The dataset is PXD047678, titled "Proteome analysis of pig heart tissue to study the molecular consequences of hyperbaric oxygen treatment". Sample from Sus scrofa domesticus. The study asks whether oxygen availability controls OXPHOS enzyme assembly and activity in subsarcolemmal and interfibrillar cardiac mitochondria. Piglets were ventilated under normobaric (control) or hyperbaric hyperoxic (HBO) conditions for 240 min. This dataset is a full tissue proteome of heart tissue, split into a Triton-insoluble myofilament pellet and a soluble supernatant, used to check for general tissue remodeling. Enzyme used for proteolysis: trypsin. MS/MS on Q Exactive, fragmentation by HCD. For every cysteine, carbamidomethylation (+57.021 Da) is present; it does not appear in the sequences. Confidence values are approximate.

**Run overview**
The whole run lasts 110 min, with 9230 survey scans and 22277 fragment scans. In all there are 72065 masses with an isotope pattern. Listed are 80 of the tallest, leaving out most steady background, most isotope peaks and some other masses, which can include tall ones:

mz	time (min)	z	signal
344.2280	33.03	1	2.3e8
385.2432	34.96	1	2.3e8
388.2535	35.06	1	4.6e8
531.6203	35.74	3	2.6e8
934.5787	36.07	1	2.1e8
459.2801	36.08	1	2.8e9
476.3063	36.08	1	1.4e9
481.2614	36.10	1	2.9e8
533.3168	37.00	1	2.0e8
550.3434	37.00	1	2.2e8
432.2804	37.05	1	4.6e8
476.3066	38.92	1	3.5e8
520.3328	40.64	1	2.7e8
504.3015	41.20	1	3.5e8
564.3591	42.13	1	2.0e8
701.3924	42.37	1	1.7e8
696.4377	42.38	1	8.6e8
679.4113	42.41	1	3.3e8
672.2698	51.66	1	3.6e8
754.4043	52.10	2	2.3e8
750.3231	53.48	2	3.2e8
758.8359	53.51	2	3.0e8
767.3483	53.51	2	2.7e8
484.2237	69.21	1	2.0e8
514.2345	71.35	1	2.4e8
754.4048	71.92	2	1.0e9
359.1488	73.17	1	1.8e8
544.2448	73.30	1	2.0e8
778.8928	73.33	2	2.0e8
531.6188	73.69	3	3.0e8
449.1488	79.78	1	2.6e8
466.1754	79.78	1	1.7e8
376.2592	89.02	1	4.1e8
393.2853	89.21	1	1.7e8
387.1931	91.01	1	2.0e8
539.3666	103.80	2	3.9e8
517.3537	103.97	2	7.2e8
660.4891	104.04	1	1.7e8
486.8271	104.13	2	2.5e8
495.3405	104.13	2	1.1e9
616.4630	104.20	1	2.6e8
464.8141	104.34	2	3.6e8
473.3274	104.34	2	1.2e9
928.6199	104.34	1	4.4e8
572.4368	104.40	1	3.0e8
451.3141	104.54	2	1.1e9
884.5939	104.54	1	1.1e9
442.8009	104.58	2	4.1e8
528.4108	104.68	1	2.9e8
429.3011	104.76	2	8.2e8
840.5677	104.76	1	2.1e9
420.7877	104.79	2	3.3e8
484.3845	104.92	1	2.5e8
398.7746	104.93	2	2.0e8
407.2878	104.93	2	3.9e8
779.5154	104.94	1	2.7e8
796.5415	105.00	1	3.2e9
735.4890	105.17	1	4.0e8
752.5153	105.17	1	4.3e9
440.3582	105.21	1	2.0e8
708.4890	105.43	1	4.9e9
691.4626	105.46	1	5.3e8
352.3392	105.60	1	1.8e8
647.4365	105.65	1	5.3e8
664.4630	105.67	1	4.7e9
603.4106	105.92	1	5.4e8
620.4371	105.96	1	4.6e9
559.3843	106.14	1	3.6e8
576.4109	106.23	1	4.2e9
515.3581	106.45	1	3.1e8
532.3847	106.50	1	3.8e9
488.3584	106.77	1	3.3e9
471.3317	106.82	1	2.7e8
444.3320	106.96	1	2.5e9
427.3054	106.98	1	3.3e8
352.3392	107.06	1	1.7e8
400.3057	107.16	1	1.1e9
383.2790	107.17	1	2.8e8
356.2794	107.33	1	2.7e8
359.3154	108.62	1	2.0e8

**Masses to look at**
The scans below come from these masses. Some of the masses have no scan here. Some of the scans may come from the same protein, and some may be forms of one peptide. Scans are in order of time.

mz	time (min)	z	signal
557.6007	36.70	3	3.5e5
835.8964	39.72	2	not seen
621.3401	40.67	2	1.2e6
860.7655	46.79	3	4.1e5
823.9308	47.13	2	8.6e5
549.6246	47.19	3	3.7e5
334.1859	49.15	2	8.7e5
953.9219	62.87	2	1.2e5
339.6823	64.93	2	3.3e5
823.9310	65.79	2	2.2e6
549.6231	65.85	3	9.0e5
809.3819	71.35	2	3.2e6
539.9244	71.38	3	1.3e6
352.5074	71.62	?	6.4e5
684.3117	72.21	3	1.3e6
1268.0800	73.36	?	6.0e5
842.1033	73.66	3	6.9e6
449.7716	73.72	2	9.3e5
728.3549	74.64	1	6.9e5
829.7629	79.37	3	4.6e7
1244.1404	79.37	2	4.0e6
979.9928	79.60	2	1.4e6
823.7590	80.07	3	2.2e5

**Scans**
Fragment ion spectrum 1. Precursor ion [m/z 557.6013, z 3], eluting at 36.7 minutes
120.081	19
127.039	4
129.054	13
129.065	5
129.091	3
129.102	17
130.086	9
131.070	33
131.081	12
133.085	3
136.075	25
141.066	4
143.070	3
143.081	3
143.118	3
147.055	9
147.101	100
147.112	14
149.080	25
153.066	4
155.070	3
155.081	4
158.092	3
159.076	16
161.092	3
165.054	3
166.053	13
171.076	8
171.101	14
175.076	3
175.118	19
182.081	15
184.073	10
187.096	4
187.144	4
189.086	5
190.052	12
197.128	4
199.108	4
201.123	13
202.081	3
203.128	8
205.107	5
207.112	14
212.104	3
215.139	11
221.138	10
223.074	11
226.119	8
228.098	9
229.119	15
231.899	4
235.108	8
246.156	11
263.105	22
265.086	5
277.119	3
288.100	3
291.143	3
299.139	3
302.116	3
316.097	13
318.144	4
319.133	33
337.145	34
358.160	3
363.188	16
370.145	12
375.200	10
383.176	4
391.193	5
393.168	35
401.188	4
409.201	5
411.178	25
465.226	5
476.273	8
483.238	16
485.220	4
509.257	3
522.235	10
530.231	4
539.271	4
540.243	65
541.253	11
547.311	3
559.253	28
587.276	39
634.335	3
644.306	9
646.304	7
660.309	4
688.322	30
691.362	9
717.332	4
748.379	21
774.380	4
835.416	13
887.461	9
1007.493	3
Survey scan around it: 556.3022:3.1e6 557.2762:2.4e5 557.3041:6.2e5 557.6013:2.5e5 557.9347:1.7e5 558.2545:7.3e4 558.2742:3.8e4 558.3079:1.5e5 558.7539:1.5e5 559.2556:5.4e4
What it could be:
  GTSFEAAATSGGSAISEK - fairly high, 90%
Protein: Electron transfer flavoprotein subunit alpha (A0A480V4D8)
Fragment matches: 147.112 y1, 363.188 y3, 476.273 y4, 547.311 y5, 634.335 y6, 691.362 y7, 748.379 y8, 835.416 y9, 1007.493 y11, 159.076 b2, 129.102 y1-H2O, 130.086 y1-NH3, 409.201 y9-H2O^2+, 141.066 b2-H2O, 228.098 b3-H2O, 717.332 b8-H2O, 131.081 a2, 120.081 immonium F

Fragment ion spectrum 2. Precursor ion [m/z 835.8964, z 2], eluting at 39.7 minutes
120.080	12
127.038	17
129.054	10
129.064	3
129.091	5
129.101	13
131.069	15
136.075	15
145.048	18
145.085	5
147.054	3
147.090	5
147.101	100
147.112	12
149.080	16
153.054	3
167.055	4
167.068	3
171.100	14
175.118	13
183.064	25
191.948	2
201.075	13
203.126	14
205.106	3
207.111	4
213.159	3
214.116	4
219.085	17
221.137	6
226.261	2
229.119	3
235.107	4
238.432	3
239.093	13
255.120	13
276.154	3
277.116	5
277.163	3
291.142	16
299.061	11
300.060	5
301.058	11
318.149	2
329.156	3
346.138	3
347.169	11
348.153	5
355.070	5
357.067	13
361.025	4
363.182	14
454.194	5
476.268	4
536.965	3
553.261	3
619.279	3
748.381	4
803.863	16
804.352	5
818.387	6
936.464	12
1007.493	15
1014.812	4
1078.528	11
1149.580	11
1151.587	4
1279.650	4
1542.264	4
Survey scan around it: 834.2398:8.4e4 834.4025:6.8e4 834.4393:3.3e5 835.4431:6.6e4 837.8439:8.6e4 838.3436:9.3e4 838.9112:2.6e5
Same neutral mass as scan 1, at another charge, but 3 min later. The peaks in common include scan 1's y1, y3, y4, y8 and y11.
What it could be:
  GTSFEAAATSGGSAISEK - high, 99%
Protein: Electron transfer flavoprotein subunit alpha (A0A480V4D8)
Fragment matches: 147.112 y1, 276.154 y2, 363.182 y3, 476.268 y4, 748.381 y8, 936.464 y10, 1007.493 y11, 1078.528 y12, 1149.580 y13, 129.101 y1-H2O, 818.387 y9-NH3, 120.080 immonium F

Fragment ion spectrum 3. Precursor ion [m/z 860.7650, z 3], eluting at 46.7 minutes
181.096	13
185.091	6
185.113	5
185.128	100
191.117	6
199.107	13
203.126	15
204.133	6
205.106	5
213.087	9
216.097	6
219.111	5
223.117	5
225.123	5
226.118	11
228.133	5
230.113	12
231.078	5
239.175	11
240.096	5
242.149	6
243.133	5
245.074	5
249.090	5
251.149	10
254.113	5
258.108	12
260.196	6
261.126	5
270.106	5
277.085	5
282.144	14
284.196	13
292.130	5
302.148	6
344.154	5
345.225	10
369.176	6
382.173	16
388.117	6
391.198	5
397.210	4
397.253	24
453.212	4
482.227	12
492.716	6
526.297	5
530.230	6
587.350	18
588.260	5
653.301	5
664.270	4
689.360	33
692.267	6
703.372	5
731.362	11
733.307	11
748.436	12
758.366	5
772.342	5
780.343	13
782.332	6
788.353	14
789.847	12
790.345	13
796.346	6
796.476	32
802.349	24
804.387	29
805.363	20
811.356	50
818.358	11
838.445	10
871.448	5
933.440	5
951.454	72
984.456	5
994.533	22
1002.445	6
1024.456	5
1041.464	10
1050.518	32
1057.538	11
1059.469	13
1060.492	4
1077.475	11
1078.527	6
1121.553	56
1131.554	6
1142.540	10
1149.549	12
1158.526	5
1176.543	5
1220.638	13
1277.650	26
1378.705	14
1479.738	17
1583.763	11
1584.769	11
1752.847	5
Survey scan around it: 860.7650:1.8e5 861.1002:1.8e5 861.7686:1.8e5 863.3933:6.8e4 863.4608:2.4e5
What it could be:
  IAVPTTSGTGSETTGVAVFDYEHLK - high, 99%
Protein: Hydroxyacid-oxoacid transhydrogenase, mitochondrial (A0A8D1VXQ2)
Fragment matches: 260.196 y2, 397.253 y3, 526.297 y4, 689.360 y5, 804.387 y6, 951.454 y7, 1050.518 y8, 1121.553 y9, 1220.638 y10, 1277.650 y11, 1378.705 y12, 1479.738 y13, 1752.847 y16, 185.128 b2, 284.196 b3, 933.440 y7-H2O, 216.097 internal GTG, 228.133 internal GVA

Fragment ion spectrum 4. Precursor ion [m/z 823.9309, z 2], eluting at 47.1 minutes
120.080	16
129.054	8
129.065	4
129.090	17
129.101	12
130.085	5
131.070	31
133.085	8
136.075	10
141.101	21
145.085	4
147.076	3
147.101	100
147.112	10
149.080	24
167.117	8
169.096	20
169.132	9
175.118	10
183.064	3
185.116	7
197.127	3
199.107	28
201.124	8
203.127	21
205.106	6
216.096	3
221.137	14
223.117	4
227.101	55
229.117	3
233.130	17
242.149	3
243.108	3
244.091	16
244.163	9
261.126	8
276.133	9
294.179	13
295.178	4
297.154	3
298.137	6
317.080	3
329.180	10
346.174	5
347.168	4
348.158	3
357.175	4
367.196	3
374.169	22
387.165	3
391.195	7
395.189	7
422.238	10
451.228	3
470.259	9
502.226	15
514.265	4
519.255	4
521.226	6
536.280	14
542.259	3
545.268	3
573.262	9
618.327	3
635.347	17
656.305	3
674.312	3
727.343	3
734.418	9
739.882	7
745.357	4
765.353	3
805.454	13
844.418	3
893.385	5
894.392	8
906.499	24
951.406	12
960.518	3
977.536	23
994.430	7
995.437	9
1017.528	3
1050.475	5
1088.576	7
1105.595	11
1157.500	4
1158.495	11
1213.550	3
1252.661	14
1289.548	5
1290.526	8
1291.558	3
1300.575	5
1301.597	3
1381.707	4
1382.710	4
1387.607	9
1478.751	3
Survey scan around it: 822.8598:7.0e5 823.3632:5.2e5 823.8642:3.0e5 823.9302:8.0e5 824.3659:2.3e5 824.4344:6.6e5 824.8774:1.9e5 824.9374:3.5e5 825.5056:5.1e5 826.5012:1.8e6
What it could be:
  PAPEFQATAVVNGAFK - high, 98%
Protein: Peroxiredoxin-2 (PRDX2, A0A4X1THN3)
Fragment matches: 147.112 y1, 294.179 y2, 422.238 y4, 536.280 y5, 635.347 y6, 734.418 y7, 805.454 y8, 906.499 y9, 977.536 y10, 1105.595 y11, 1252.661 y12, 1381.707 y13, 1478.751 y14, 739.882 y14^2+, 169.096 b2, 395.189 b4, 542.259 b5, 129.101 y1-H2O, 130.085 y1-NH3, 519.255 y5-NH3, 618.327 y6-NH3, 960.518 y10-NH3, 1088.576 y11-NH3, 141.101 a2, 367.196 a4, 514.265 a5, 243.108 internal NGA, 276.133 internal GAF, 298.137 internal APE, 347.168 internal FQA, 374.169 internal PEF, 502.226 internal PEFQ, 573.262 internal PEFQA, 674.312 internal PEFQAT, 120.080 immonium F, 1382.710 y13 iso1

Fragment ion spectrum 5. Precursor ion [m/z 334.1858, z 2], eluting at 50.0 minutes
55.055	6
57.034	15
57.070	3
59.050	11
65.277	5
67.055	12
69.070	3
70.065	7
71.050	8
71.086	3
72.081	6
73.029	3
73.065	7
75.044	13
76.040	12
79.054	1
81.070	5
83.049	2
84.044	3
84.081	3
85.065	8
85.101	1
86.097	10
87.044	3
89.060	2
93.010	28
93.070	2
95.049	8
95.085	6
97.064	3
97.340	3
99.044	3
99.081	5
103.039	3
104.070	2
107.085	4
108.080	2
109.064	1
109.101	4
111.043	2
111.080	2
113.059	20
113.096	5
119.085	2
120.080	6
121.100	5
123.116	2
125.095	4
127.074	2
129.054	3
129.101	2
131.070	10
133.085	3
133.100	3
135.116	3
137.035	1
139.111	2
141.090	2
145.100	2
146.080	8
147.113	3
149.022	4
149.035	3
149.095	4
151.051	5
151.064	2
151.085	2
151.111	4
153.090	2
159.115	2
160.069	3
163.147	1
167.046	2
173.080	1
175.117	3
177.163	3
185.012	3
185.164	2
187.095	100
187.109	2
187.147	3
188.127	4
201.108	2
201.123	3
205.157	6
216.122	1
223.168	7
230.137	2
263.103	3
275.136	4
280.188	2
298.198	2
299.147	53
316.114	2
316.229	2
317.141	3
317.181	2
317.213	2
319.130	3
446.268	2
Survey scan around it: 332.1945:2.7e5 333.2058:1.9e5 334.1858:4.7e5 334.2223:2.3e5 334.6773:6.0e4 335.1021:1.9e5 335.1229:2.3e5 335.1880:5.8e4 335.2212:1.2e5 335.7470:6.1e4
What it could be: unknown

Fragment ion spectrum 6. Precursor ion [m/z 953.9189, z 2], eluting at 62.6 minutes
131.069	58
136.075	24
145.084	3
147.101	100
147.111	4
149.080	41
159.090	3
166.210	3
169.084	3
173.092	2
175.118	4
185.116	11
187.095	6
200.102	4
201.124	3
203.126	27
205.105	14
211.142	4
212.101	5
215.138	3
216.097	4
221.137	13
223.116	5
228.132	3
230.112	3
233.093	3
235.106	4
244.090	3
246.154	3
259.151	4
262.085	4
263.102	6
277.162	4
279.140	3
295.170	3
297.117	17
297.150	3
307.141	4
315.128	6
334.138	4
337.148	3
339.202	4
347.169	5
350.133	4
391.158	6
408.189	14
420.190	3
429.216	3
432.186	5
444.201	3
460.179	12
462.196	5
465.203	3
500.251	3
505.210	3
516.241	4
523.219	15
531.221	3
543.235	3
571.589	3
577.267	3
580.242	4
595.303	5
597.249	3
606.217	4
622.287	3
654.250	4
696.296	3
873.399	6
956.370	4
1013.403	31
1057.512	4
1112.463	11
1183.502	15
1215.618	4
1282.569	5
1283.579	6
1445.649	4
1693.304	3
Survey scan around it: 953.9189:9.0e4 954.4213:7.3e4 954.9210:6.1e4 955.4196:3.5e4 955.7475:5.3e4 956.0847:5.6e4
What it could be:
  GAFDAYVAVGGGSTMDTCK - high, 99%
Protein: Hydroxyacid-oxoacid transhydrogenase, mitochondrial (A0A8D1VXQ2)
Fragment matches: 147.111 y1, 307.141 y2, 408.189 y3, 523.219 y4, 654.250 y5, 956.370 y9, 1013.403 y10, 1112.463 y11, 1183.502 y12, 1282.569 y13, 1445.649 y14, 391.158 b4, 462.196 b5, 505.210 y4-H2O, 228.132 internal AVG, 334.138 internal AFD, 350.133 internal DAY, 136.075 immonium Y, 1283.579 y13 iso1

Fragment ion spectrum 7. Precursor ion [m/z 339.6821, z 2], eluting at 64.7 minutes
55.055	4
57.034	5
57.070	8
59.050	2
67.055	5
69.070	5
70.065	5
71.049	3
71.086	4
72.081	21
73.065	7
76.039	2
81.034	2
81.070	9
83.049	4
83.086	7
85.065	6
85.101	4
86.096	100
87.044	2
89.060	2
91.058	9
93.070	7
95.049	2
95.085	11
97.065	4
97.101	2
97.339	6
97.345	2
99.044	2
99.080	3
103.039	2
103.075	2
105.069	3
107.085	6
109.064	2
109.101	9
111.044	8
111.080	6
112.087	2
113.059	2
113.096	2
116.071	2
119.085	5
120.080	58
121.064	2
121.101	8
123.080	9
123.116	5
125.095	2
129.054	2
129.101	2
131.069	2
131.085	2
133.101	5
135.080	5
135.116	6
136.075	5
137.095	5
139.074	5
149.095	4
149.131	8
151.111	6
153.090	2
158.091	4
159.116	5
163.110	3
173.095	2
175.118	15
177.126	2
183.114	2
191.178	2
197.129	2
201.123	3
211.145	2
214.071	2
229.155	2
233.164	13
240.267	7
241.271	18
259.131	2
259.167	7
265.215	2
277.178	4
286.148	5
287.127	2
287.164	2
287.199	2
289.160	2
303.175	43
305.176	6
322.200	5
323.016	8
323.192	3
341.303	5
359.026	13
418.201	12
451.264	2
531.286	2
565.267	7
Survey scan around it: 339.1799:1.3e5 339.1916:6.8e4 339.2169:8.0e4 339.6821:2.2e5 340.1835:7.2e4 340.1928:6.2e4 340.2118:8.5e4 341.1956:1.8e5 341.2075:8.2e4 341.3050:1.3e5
What it could be: unknown

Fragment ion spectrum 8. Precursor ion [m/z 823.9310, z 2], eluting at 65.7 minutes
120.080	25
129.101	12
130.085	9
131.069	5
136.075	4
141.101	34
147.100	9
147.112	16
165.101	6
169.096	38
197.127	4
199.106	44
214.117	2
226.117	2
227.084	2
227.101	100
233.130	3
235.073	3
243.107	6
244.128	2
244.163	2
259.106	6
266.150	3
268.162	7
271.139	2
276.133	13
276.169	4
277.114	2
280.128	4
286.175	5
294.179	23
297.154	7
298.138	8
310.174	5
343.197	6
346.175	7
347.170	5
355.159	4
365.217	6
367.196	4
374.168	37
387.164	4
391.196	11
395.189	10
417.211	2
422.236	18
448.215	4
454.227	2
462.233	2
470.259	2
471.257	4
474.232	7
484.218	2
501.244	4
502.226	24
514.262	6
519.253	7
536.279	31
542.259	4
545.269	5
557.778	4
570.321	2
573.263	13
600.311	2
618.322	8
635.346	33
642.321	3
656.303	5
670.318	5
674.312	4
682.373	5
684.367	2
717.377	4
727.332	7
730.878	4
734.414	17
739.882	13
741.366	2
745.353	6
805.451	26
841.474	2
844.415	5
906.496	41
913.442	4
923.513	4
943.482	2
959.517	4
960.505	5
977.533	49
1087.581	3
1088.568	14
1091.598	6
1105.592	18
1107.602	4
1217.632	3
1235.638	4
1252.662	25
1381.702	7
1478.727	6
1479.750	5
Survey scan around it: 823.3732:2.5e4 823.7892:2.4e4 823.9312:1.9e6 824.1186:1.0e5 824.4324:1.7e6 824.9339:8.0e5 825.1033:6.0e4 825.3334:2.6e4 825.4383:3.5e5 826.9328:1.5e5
The same precursor as scan 4, but 19 min later. The peaks in common include that scan's y7, y8, y9, y10, y11, y12, y13 and y14^2+.
What it could be:
  PAPEFQATAVVNGAFK - high, 98%
Protein: Peroxiredoxin-2 (PRDX2, A0A4X1THN3)
Fragment matches: 147.112 y1, 294.179 y2, 365.217 y3, 422.236 y4, 536.279 y5, 635.346 y6, 734.414 y7, 805.451 y8, 906.496 y9, 977.533 y10, 1105.592 y11, 1252.662 y12, 1381.702 y13, 739.882 y14^2+, 169.096 b2, 266.150 b3, 395.189 b4, 542.259 b5, 670.318 b6, 913.442 b9, 129.101 y1-H2O, 130.085 y1-NH3, 276.169 y2-H2O, 519.253 y5-NH3, 618.322 y6-NH3, 959.517 y10-H2O, 960.505 y10-NH3, 1087.581 y11-H2O, 1088.568 y11-NH3, 1235.638 y12-NH3, 730.878 y14-H2O^2+, 141.101 a2, 367.196 a4, 514.262 a5, 642.321 a6, 199.106 internal PE-CO, 214.117 internal VN, 226.117 internal ATA-H2O, 227.101 internal PE, 243.107 internal NGA, 244.128 internal ATA, 259.106 internal EF-H2O, 271.139 internal VNG, 276.133 internal FQ, 277.114 internal EF, 280.128 internal APE-H2O, 298.138 internal APE, 343.197 internal ATAV, 347.170 internal FQA, 374.168 internal PEF, 448.215 internal FQAT, 502.226 internal PEFQ, 573.263 internal PEFQA, 674.312 internal PEFQAT, 120.080 immonium F

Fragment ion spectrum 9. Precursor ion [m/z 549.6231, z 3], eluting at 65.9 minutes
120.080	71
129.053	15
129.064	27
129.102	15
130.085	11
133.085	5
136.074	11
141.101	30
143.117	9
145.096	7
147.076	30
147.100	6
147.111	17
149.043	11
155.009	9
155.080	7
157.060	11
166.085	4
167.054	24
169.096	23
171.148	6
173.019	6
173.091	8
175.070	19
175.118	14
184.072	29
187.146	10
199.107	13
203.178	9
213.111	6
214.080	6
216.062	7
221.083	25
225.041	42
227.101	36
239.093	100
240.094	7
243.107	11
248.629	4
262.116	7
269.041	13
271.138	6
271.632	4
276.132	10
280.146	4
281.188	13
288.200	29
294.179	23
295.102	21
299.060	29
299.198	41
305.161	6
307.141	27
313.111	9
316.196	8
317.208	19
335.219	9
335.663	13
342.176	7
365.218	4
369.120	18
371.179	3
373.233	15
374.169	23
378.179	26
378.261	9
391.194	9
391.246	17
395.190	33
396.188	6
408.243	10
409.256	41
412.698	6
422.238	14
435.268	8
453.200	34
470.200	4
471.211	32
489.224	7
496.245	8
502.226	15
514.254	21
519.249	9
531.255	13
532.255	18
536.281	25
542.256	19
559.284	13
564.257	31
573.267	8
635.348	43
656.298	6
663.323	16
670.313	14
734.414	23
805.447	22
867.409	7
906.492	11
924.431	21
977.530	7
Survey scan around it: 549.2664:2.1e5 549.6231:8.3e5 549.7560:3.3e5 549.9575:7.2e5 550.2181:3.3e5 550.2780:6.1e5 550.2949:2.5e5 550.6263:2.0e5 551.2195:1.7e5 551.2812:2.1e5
The same neutral mass as scan 8, in a different charge state and at about the same time. The peaks in common include that scan's y3, y4, y5, y6, y7, y8, y9 and y10.
What it could be:
  PAPEFQATAVVNGAFK - high, 99%
Protein: Peroxiredoxin-2 (PRDX2, A0A4X1THN3)
Fragment matches: 147.111 y1, 294.179 y2, 365.218 y3, 422.238 y4, 536.281 y5, 635.348 y6, 734.414 y7, 805.447 y8, 906.492 y9, 977.530 y10, 169.096 b2, 395.190 b4, 542.256 b5, 670.313 b6, 129.102 y1-H2O, 130.085 y1-NH3, 519.249 y5-NH3, 141.101 a2, 243.107 internal NGA, 271.138 internal VNG, 276.132 internal GAF, 342.176 internal VNGA, 374.169 internal PEF, 502.226 internal PEFQ, 120.080 immonium F

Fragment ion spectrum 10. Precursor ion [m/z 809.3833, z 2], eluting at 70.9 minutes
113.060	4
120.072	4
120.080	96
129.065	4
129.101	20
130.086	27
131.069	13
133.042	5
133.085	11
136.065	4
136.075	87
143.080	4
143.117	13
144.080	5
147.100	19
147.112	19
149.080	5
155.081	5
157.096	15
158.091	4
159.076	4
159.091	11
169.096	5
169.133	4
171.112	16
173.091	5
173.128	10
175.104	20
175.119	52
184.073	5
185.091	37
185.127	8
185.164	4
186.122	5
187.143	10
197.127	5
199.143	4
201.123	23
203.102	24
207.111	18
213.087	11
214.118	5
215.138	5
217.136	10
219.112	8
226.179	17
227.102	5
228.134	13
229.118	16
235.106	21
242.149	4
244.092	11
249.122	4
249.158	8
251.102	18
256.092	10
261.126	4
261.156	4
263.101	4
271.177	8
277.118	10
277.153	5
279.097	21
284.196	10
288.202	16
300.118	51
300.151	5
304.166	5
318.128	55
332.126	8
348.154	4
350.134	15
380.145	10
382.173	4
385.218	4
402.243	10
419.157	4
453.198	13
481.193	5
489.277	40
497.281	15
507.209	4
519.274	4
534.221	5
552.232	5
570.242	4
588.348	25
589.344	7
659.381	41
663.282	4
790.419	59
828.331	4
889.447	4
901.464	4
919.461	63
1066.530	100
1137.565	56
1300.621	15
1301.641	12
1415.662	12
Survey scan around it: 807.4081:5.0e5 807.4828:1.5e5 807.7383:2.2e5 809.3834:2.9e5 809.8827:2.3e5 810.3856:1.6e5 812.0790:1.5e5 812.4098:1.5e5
What it could be:
  TTDYAFEMAVSNIR - high, 99%
Protein: Hydroxyacid-oxoacid transhydrogenase, mitochondrial (A0A8D1VXQ2)
Fragment matches: 175.119 y1, 288.202 y2, 402.243 y3, 489.277 y4, 588.348 y5, 659.381 y6, 790.419 y7, 919.461 y8, 1066.530 y9, 1137.565 y10, 1300.621 y11, 1415.662 y12, 203.102 b2, 318.128 b3, 481.193 b4, 552.232 b5, 828.331 b7, 158.091 y1-NH3, 271.177 y2-NH3, 385.218 y3-NH3, 901.464 y8-H2O, 185.091 b2-H2O, 300.118 b3-H2O, 534.221 b5-H2O, 453.198 a4, 143.117 internal AV-CO, 171.112 internal AV, 207.111 internal YA-CO, 219.112 internal AF, 228.134 internal NI, 235.106 internal YA, 249.122 internal FE-CO, 251.102 internal DY-CO, 277.118 internal FE, 279.097 internal DY, 332.126 internal EMA, 348.154 internal AFE, 350.134 internal DYA, 380.145 internal TDY, 382.173 internal YAF, 120.080 immonium F, 136.075 immonium Y

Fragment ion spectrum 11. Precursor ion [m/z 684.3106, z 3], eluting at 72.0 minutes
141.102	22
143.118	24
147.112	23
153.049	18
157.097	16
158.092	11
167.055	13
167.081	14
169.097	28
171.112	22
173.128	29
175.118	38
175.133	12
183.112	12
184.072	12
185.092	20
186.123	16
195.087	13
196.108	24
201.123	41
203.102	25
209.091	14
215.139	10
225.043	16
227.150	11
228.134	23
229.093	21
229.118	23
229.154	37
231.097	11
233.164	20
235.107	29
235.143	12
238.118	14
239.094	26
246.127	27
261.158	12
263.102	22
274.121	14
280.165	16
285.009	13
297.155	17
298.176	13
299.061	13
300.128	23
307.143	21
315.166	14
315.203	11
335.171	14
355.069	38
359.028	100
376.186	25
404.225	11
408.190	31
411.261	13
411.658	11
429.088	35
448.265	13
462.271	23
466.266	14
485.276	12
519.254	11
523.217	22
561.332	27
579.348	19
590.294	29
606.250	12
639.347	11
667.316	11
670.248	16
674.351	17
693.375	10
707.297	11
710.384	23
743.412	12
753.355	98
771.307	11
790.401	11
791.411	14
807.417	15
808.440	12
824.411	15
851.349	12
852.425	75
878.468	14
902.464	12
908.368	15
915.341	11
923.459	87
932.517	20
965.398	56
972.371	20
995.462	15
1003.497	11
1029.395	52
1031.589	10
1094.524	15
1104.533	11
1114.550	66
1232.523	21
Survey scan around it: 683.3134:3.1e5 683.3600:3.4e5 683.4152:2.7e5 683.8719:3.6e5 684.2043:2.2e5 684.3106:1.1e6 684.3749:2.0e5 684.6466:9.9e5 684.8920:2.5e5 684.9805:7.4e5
Against scan 6, the neutral mass is about 144.09 Da heavier. The peaks in common include that scan's y1, y2, y3 and y4.
What it could be:
  KGAFDAYVAVGGGSTM[Oxidation]DTCK - high, 99%
Protein: Hydroxyacid-oxoacid transhydrogenase, mitochondrial (A0A8D1VXQ2)
Fragment matches: 147.112 y1, 307.143 y2, 408.190 y3, 523.217 y4, 670.248 y5, 771.307 y6, 972.371 y9, 1029.395 y10, 186.123 b2, 404.225 b4, 519.254 b5, 590.294 b6, 753.355 b7, 852.425 b8, 923.459 b9, 606.250 y5-CH4SO, 707.297 y6-CH4SO, 851.349 y8-CH4SO, 965.398 y10-CH4SO, 169.097 b2-NH3, 228.134 internal AVG

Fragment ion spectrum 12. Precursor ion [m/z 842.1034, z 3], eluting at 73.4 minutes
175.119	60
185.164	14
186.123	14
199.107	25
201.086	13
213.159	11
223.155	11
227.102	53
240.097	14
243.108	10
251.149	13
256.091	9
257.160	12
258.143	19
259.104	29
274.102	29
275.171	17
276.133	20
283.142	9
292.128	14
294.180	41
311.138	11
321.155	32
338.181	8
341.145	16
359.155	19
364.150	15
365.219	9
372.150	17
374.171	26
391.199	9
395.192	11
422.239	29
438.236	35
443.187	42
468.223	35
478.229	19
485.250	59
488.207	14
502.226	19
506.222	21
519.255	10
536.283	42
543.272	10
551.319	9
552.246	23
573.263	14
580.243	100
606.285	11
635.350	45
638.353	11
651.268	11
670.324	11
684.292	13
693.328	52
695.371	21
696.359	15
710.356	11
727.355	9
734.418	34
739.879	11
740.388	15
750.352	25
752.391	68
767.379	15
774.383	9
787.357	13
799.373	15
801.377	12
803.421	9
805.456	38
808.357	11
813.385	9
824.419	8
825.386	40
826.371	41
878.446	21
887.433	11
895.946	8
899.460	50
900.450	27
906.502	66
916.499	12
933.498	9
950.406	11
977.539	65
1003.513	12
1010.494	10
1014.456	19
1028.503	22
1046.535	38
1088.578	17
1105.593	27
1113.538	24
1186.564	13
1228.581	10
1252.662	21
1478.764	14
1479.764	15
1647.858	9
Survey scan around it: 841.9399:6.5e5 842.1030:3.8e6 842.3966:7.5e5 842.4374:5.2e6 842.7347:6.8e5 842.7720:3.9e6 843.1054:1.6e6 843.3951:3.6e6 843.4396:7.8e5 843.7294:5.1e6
Relative to scan 9, the neutral mass is about 877.44 Da heavier. Shared peaks include scan 9's y3, y4, y5, y6, y7, y8, y9 and y10. Shifted by that mass: scan 9's b2 to 1046.535 (b11 here).
What it could be:
  [Acetyl]-ASGNAHIGKPAPEFQATAVVNGAFK - high, 99%
Protein: Peroxiredoxin-2 (PRDX2, A0A4X1THN3)
Fragment matches: 294.180 y2, 365.219 y3, 422.239 y4, 536.283 y5, 635.350 y6, 734.418 y7, 805.456 y8, 906.502 y9, 977.539 y10, 1105.593 y11, 1252.662 y12, 1478.764 y14, 739.879 y14^2+, 201.086 b2, 372.150 b4, 443.187 b5, 580.243 b6, 693.328 b7, 750.352 b8, 878.446 b9, 1046.535 b11, 710.356 b14^2+, 774.383 b15^2+, 895.946 b18^2+, 519.255 y5-NH3, 1088.578 y11-NH3, 240.097 b3-H2O, 887.433 b18-NH3^2+, 243.108 internal GNA, 259.104 internal SGN, 276.133 internal GAF, 374.171 internal PEF, 395.192 internal PAPE, 502.226 internal PEFQ, 573.263 internal PEFQA, 1479.764 y14 iso1

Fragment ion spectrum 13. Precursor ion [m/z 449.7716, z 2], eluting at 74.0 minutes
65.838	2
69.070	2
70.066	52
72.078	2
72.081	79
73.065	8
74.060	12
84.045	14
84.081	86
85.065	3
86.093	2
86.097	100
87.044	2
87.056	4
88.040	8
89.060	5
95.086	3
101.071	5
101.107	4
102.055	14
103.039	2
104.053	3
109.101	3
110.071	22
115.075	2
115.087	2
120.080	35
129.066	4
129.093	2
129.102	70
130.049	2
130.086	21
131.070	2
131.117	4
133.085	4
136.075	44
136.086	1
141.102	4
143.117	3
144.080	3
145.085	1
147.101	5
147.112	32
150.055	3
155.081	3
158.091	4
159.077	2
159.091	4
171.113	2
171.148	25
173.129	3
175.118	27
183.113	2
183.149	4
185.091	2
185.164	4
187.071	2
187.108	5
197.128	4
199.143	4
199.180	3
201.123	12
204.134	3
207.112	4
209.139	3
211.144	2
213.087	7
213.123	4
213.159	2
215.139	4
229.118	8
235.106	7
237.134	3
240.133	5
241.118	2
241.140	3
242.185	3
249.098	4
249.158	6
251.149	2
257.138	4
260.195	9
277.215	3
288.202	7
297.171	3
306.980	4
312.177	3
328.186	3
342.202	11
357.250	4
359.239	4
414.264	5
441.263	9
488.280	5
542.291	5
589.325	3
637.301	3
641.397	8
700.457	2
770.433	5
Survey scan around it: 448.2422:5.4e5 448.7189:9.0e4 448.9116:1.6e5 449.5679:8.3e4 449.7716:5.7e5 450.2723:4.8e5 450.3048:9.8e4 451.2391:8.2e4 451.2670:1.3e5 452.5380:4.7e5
What it could be:
  KEGGLGPLK - high, 99%
Protein: Peroxiredoxin-2 (PRDX2, A0A4X1THN3)
Fragment matches: 147.112 y1, 260.195 y2, 357.250 y3, 414.264 y4, 641.397 y7, 770.433 y8, 542.291 b6, 129.102 y1-H2O, 130.086 y1-NH3, 242.185 y2-H2O, 240.133 b2-H2O, 241.118 b2-NH3, 101.107 a1, 441.263 precursor-NH3^2+, 70.066 immonium P, 84.045 immonium E-H2O, 84.081 immonium K-NH3, 86.097 immonium L/I, 102.055 immonium E

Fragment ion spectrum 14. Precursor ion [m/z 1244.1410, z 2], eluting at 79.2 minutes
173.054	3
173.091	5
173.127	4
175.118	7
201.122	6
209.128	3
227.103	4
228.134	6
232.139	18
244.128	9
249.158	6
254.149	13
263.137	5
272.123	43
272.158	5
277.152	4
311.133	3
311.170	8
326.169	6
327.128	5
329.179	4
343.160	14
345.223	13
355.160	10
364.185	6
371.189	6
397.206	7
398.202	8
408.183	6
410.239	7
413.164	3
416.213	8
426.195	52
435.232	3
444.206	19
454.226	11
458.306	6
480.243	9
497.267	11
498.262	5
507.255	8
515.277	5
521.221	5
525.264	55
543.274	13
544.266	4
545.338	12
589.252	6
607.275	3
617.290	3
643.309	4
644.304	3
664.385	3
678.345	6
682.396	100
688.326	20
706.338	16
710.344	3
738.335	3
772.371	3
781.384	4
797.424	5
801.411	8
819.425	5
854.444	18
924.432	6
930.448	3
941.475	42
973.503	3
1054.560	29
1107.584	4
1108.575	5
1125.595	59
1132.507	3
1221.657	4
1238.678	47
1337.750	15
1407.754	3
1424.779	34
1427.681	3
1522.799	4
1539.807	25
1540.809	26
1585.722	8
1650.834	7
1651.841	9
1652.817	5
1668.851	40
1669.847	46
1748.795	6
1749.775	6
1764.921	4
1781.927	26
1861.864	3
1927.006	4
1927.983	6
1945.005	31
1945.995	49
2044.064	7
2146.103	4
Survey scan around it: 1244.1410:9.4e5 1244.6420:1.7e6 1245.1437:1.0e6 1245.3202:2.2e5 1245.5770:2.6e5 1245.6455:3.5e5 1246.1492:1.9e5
What it could be:
  DGVATVYIEDSVIALSGDHSIIGR - high, 99%
Protein: Superoxide dismutase [Cu-Zn] (SOD1, P04178)
Fragment matches: 175.118 y1, 232.139 y2, 345.223 y3, 458.306 y4, 545.338 y5, 682.396 y6, 797.424 y7, 854.444 y8, 941.475 y9, 1054.560 y10, 1125.595 y11, 1238.678 y12, 1337.750 y13, 1424.779 y14, 1539.807 y15, 1668.851 y16, 1781.927 y17, 1945.005 y18, 2044.064 y19, 1108.575 y21^2+, 173.054 b2, 272.123 b3, 343.160 b4, 444.206 b5, 543.274 b6, 706.338 b7, 819.425 b8, 664.385 y6-H2O, 1107.584 y11-H2O, 1221.657 y12-NH3, 1407.754 y14-NH3, 1650.834 y16-H2O, 1927.983 y18-NH3, 426.195 b5-H2O, 525.264 b6-H2O, 688.326 b7-H2O, 801.411 b8-H2O, 930.448 b9-H2O, 1132.507 b11-H2O, 244.128 a3, 416.213 a5, 515.277 a6, 678.345 a7, 173.091 internal AT, 173.127 internal TV-CO, 201.122 internal TV, 228.134 internal GVA, 249.158 internal YI-CO, 254.149 internal VAT-H2O, 263.137 internal VY, 272.158 internal VAT, 277.152 internal YI, 329.179 internal GVAT, 364.185 internal TVY, 521.221 internal YIED, 1540.809 y15 iso1, 1651.841 y16-H2O iso1, 1669.847 y16 iso1, 1945.995 y18 iso1

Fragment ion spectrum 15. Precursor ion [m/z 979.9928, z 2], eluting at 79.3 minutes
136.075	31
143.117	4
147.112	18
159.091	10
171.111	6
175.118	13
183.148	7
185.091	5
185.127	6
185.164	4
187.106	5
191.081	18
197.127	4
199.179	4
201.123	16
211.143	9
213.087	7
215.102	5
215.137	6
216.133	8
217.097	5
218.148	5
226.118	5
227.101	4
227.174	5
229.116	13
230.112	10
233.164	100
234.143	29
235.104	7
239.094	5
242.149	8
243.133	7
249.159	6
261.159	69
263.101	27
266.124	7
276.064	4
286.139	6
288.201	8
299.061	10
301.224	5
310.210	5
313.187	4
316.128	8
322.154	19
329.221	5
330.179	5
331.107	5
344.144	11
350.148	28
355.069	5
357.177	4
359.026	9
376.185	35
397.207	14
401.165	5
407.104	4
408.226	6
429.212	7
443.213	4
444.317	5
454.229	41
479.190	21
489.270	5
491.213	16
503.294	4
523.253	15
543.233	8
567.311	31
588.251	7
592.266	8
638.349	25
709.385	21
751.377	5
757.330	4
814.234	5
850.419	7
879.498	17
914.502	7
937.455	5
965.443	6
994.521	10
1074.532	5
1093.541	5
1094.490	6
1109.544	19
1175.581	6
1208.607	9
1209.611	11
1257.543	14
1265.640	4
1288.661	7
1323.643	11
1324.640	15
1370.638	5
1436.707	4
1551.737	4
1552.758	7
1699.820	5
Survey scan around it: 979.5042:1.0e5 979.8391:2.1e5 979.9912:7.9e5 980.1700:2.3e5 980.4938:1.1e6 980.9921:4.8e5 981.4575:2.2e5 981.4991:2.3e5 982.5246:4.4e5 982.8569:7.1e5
What it could be:
  FLFDLDVDDGLAALGYSK - high, 99%
Protein: Hydroxyacid-oxoacid transhydrogenase, mitochondrial (A0A8D1VXQ2)
Fragment matches: 147.112 y1, 234.143 y2, 397.207 y3, 454.229 y4, 567.311 y5, 638.349 y6, 709.385 y7, 879.498 y9, 994.521 y10, 1109.544 y11, 1208.607 y12, 1323.643 y13, 1436.707 y14, 1551.737 y15, 261.159 b2, 408.226 b3, 523.253 b4, 850.419 b7, 965.443 b8, 216.133 y2-H2O, 233.164 a2, 143.117 internal GL-CO, 171.111 internal GL, 185.127 internal LA, 187.106 internal DV-CO, 201.123 internal DL-CO, 215.102 internal DV, 229.116 internal DL, 242.149 internal GLA, 263.101 internal FD, 286.139 internal DGL, 313.187 internal GLAA, 344.144 internal DLD, 357.177 internal DGLA, 376.185 internal LFD, 401.165 internal DDGL, 443.213 internal DLDV, 489.270 internal LFDL, 491.213 internal FDLD, 136.075 immonium Y, 1209.611 y12 iso1, 1324.640 y13 iso1

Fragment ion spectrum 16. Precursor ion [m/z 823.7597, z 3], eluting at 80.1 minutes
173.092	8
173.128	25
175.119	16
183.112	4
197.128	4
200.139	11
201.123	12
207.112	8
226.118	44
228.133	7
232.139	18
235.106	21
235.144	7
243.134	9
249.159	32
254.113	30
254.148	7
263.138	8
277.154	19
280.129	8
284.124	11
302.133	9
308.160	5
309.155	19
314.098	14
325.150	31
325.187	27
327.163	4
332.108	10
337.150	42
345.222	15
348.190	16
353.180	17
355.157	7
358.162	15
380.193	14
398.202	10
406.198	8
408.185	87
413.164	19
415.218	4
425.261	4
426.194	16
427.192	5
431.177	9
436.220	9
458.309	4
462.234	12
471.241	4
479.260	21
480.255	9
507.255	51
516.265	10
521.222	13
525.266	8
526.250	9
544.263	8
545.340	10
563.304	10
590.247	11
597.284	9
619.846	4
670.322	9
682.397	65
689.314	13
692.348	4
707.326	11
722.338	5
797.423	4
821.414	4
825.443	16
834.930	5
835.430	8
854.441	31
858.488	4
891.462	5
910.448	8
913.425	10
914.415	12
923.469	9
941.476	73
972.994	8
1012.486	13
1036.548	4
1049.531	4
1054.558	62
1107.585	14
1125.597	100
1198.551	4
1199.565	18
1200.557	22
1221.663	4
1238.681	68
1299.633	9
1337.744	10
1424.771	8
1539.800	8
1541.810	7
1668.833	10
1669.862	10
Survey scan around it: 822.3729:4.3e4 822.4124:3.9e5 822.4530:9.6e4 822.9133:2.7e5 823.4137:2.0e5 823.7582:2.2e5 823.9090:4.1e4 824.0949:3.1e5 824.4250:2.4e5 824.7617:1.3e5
Against scan 14, the neutral mass is about 18.01 Da lighter. Shared peaks include scan 14's y9, y10, y11, y12, y13, y14, y15 and y16. Shifted by that mass: that scan's b3 to 254.113, b4 to 325.150, b5 to 426.194, b6 to 525.266.
What it could be:
  D[Dehydrated]GVATVYIEDSVIALSGDHSIIGR - fairly high, 85%
Protein: Superoxide dismutase [Cu-Zn] (SOD1, P04178)
Fragment matches: 175.119 y1, 232.139 y2, 345.222 y3, 458.309 y4, 545.340 y5, 682.397 y6, 797.423 y7, 854.441 y8, 941.476 y9, 471.241 y9^2+, 1054.558 y10, 1125.597 y11, 563.304 y11^2+, 1238.681 y12, 619.846 y12^2+, 1337.744 y13, 1424.771 y14, 1539.800 y15, 1668.833 y16, 834.930 y16^2+, 891.462 y17^2+, 972.994 y18^2+, 254.113 b3, 325.150 b4, 426.194 b5, 525.266 b6, 923.469 y9-H2O, 462.234 y9-H2O^2+, 1036.548 y10-H2O, 1107.585 y11-H2O, 1221.663 y12-NH3, 408.185 b5-H2O, 507.255 b6-H2O, 670.322 b7-H2O, 226.118 a3, 398.202 a5, 173.092 internal AT, 173.128 internal TV-CO, 183.112 internal TV-H2O, 201.123 internal TV, 228.133 internal GVA, 235.144 internal VY-CO, 243.134 internal IE, 249.159 internal YI-CO, 263.138 internal VY, 277.154 internal YI, 284.124 internal DSV-H2O, 302.133 internal DSV, 314.098 internal EDS-H2O, 332.108 internal EDS, 358.162 internal IED, 406.198 internal YIE, 415.218 internal DSVI, 431.177 internal EDSV, 521.222 internal YIED, 835.430 y16^2+ iso1

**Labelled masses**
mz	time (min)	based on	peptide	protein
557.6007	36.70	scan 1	GTSFEAAATSGGSAISEK	Electron transfer flavoprotein subunit alpha (A0A480V4D8)
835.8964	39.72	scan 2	GTSFEAAATSGGSAISEK	Electron transfer flavoprotein subunit alpha (A0A480V4D8)
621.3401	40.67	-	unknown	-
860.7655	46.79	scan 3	IAVPTTSGTGSETTGVAVFDYEHLK	Hydroxyacid-oxoacid transhydrogenase, mitochondrial (A0A8D1VXQ2)
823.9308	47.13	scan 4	PAPEFQATAVVNGAFK	PRDX2
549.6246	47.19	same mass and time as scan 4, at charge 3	PAPEFQATAVVNGAFK	PRDX2
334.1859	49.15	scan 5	unknown	-
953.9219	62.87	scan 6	GAFDAYVAVGGGSTMDTCK	Hydroxyacid-oxoacid transhydrogenase, mitochondrial (A0A8D1VXQ2)
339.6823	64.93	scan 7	unknown	-
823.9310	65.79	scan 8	PAPEFQATAVVNGAFK	PRDX2
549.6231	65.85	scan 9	PAPEFQATAVVNGAFK	PRDX2
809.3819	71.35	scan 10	TTDYAFEMAVSNIR	Hydroxyacid-oxoacid transhydrogenase, mitochondrial (A0A8D1VXQ2)
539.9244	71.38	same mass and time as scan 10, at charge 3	TTDYAFEMAVSNIR	Hydroxyacid-oxoacid transhydrogenase, mitochondrial (A0A8D1VXQ2)
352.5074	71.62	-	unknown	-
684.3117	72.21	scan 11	KGAFDAYVAVGGGSTM[Oxidation]DTCK	Hydroxyacid-oxoacid transhydrogenase, mitochondrial (A0A8D1VXQ2)
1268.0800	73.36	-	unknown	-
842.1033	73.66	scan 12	[Acetyl]-ASGNAHIGKPAPEFQATAVVNGAFK	PRDX2
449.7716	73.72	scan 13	KEGGLGPLK	PRDX2
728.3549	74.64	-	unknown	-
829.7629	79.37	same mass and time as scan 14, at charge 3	DGVATVYIEDSVIALSGDHSIIGR	SOD1
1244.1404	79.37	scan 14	DGVATVYIEDSVIALSGDHSIIGR	SOD1
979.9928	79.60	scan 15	FLFDLDVDDGLAALGYSK	Hydroxyacid-oxoacid transhydrogenase, mitochondrial (A0A8D1VXQ2)
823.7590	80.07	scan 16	D[Dehydrated]GVATVYIEDSVIALSGDHSIIGR	SOD1

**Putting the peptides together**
- Scans 3, 6, 10, 11 and 15: 5 peptides of Hydroxyacid-oxoacid transhydrogenase, mitochondrial (A0A8D1VXQ2). These scans cover residues 91-104, 177-196, 231-255 and 459-476 of its 535 residues.
- Scans 4, 8, 9, 12 and 13: 3 peptides of Peroxiredoxin-2 (PRDX2, A0A4X1THN3). These scans cover residues 150-174 and 240-248 of its 357 residues.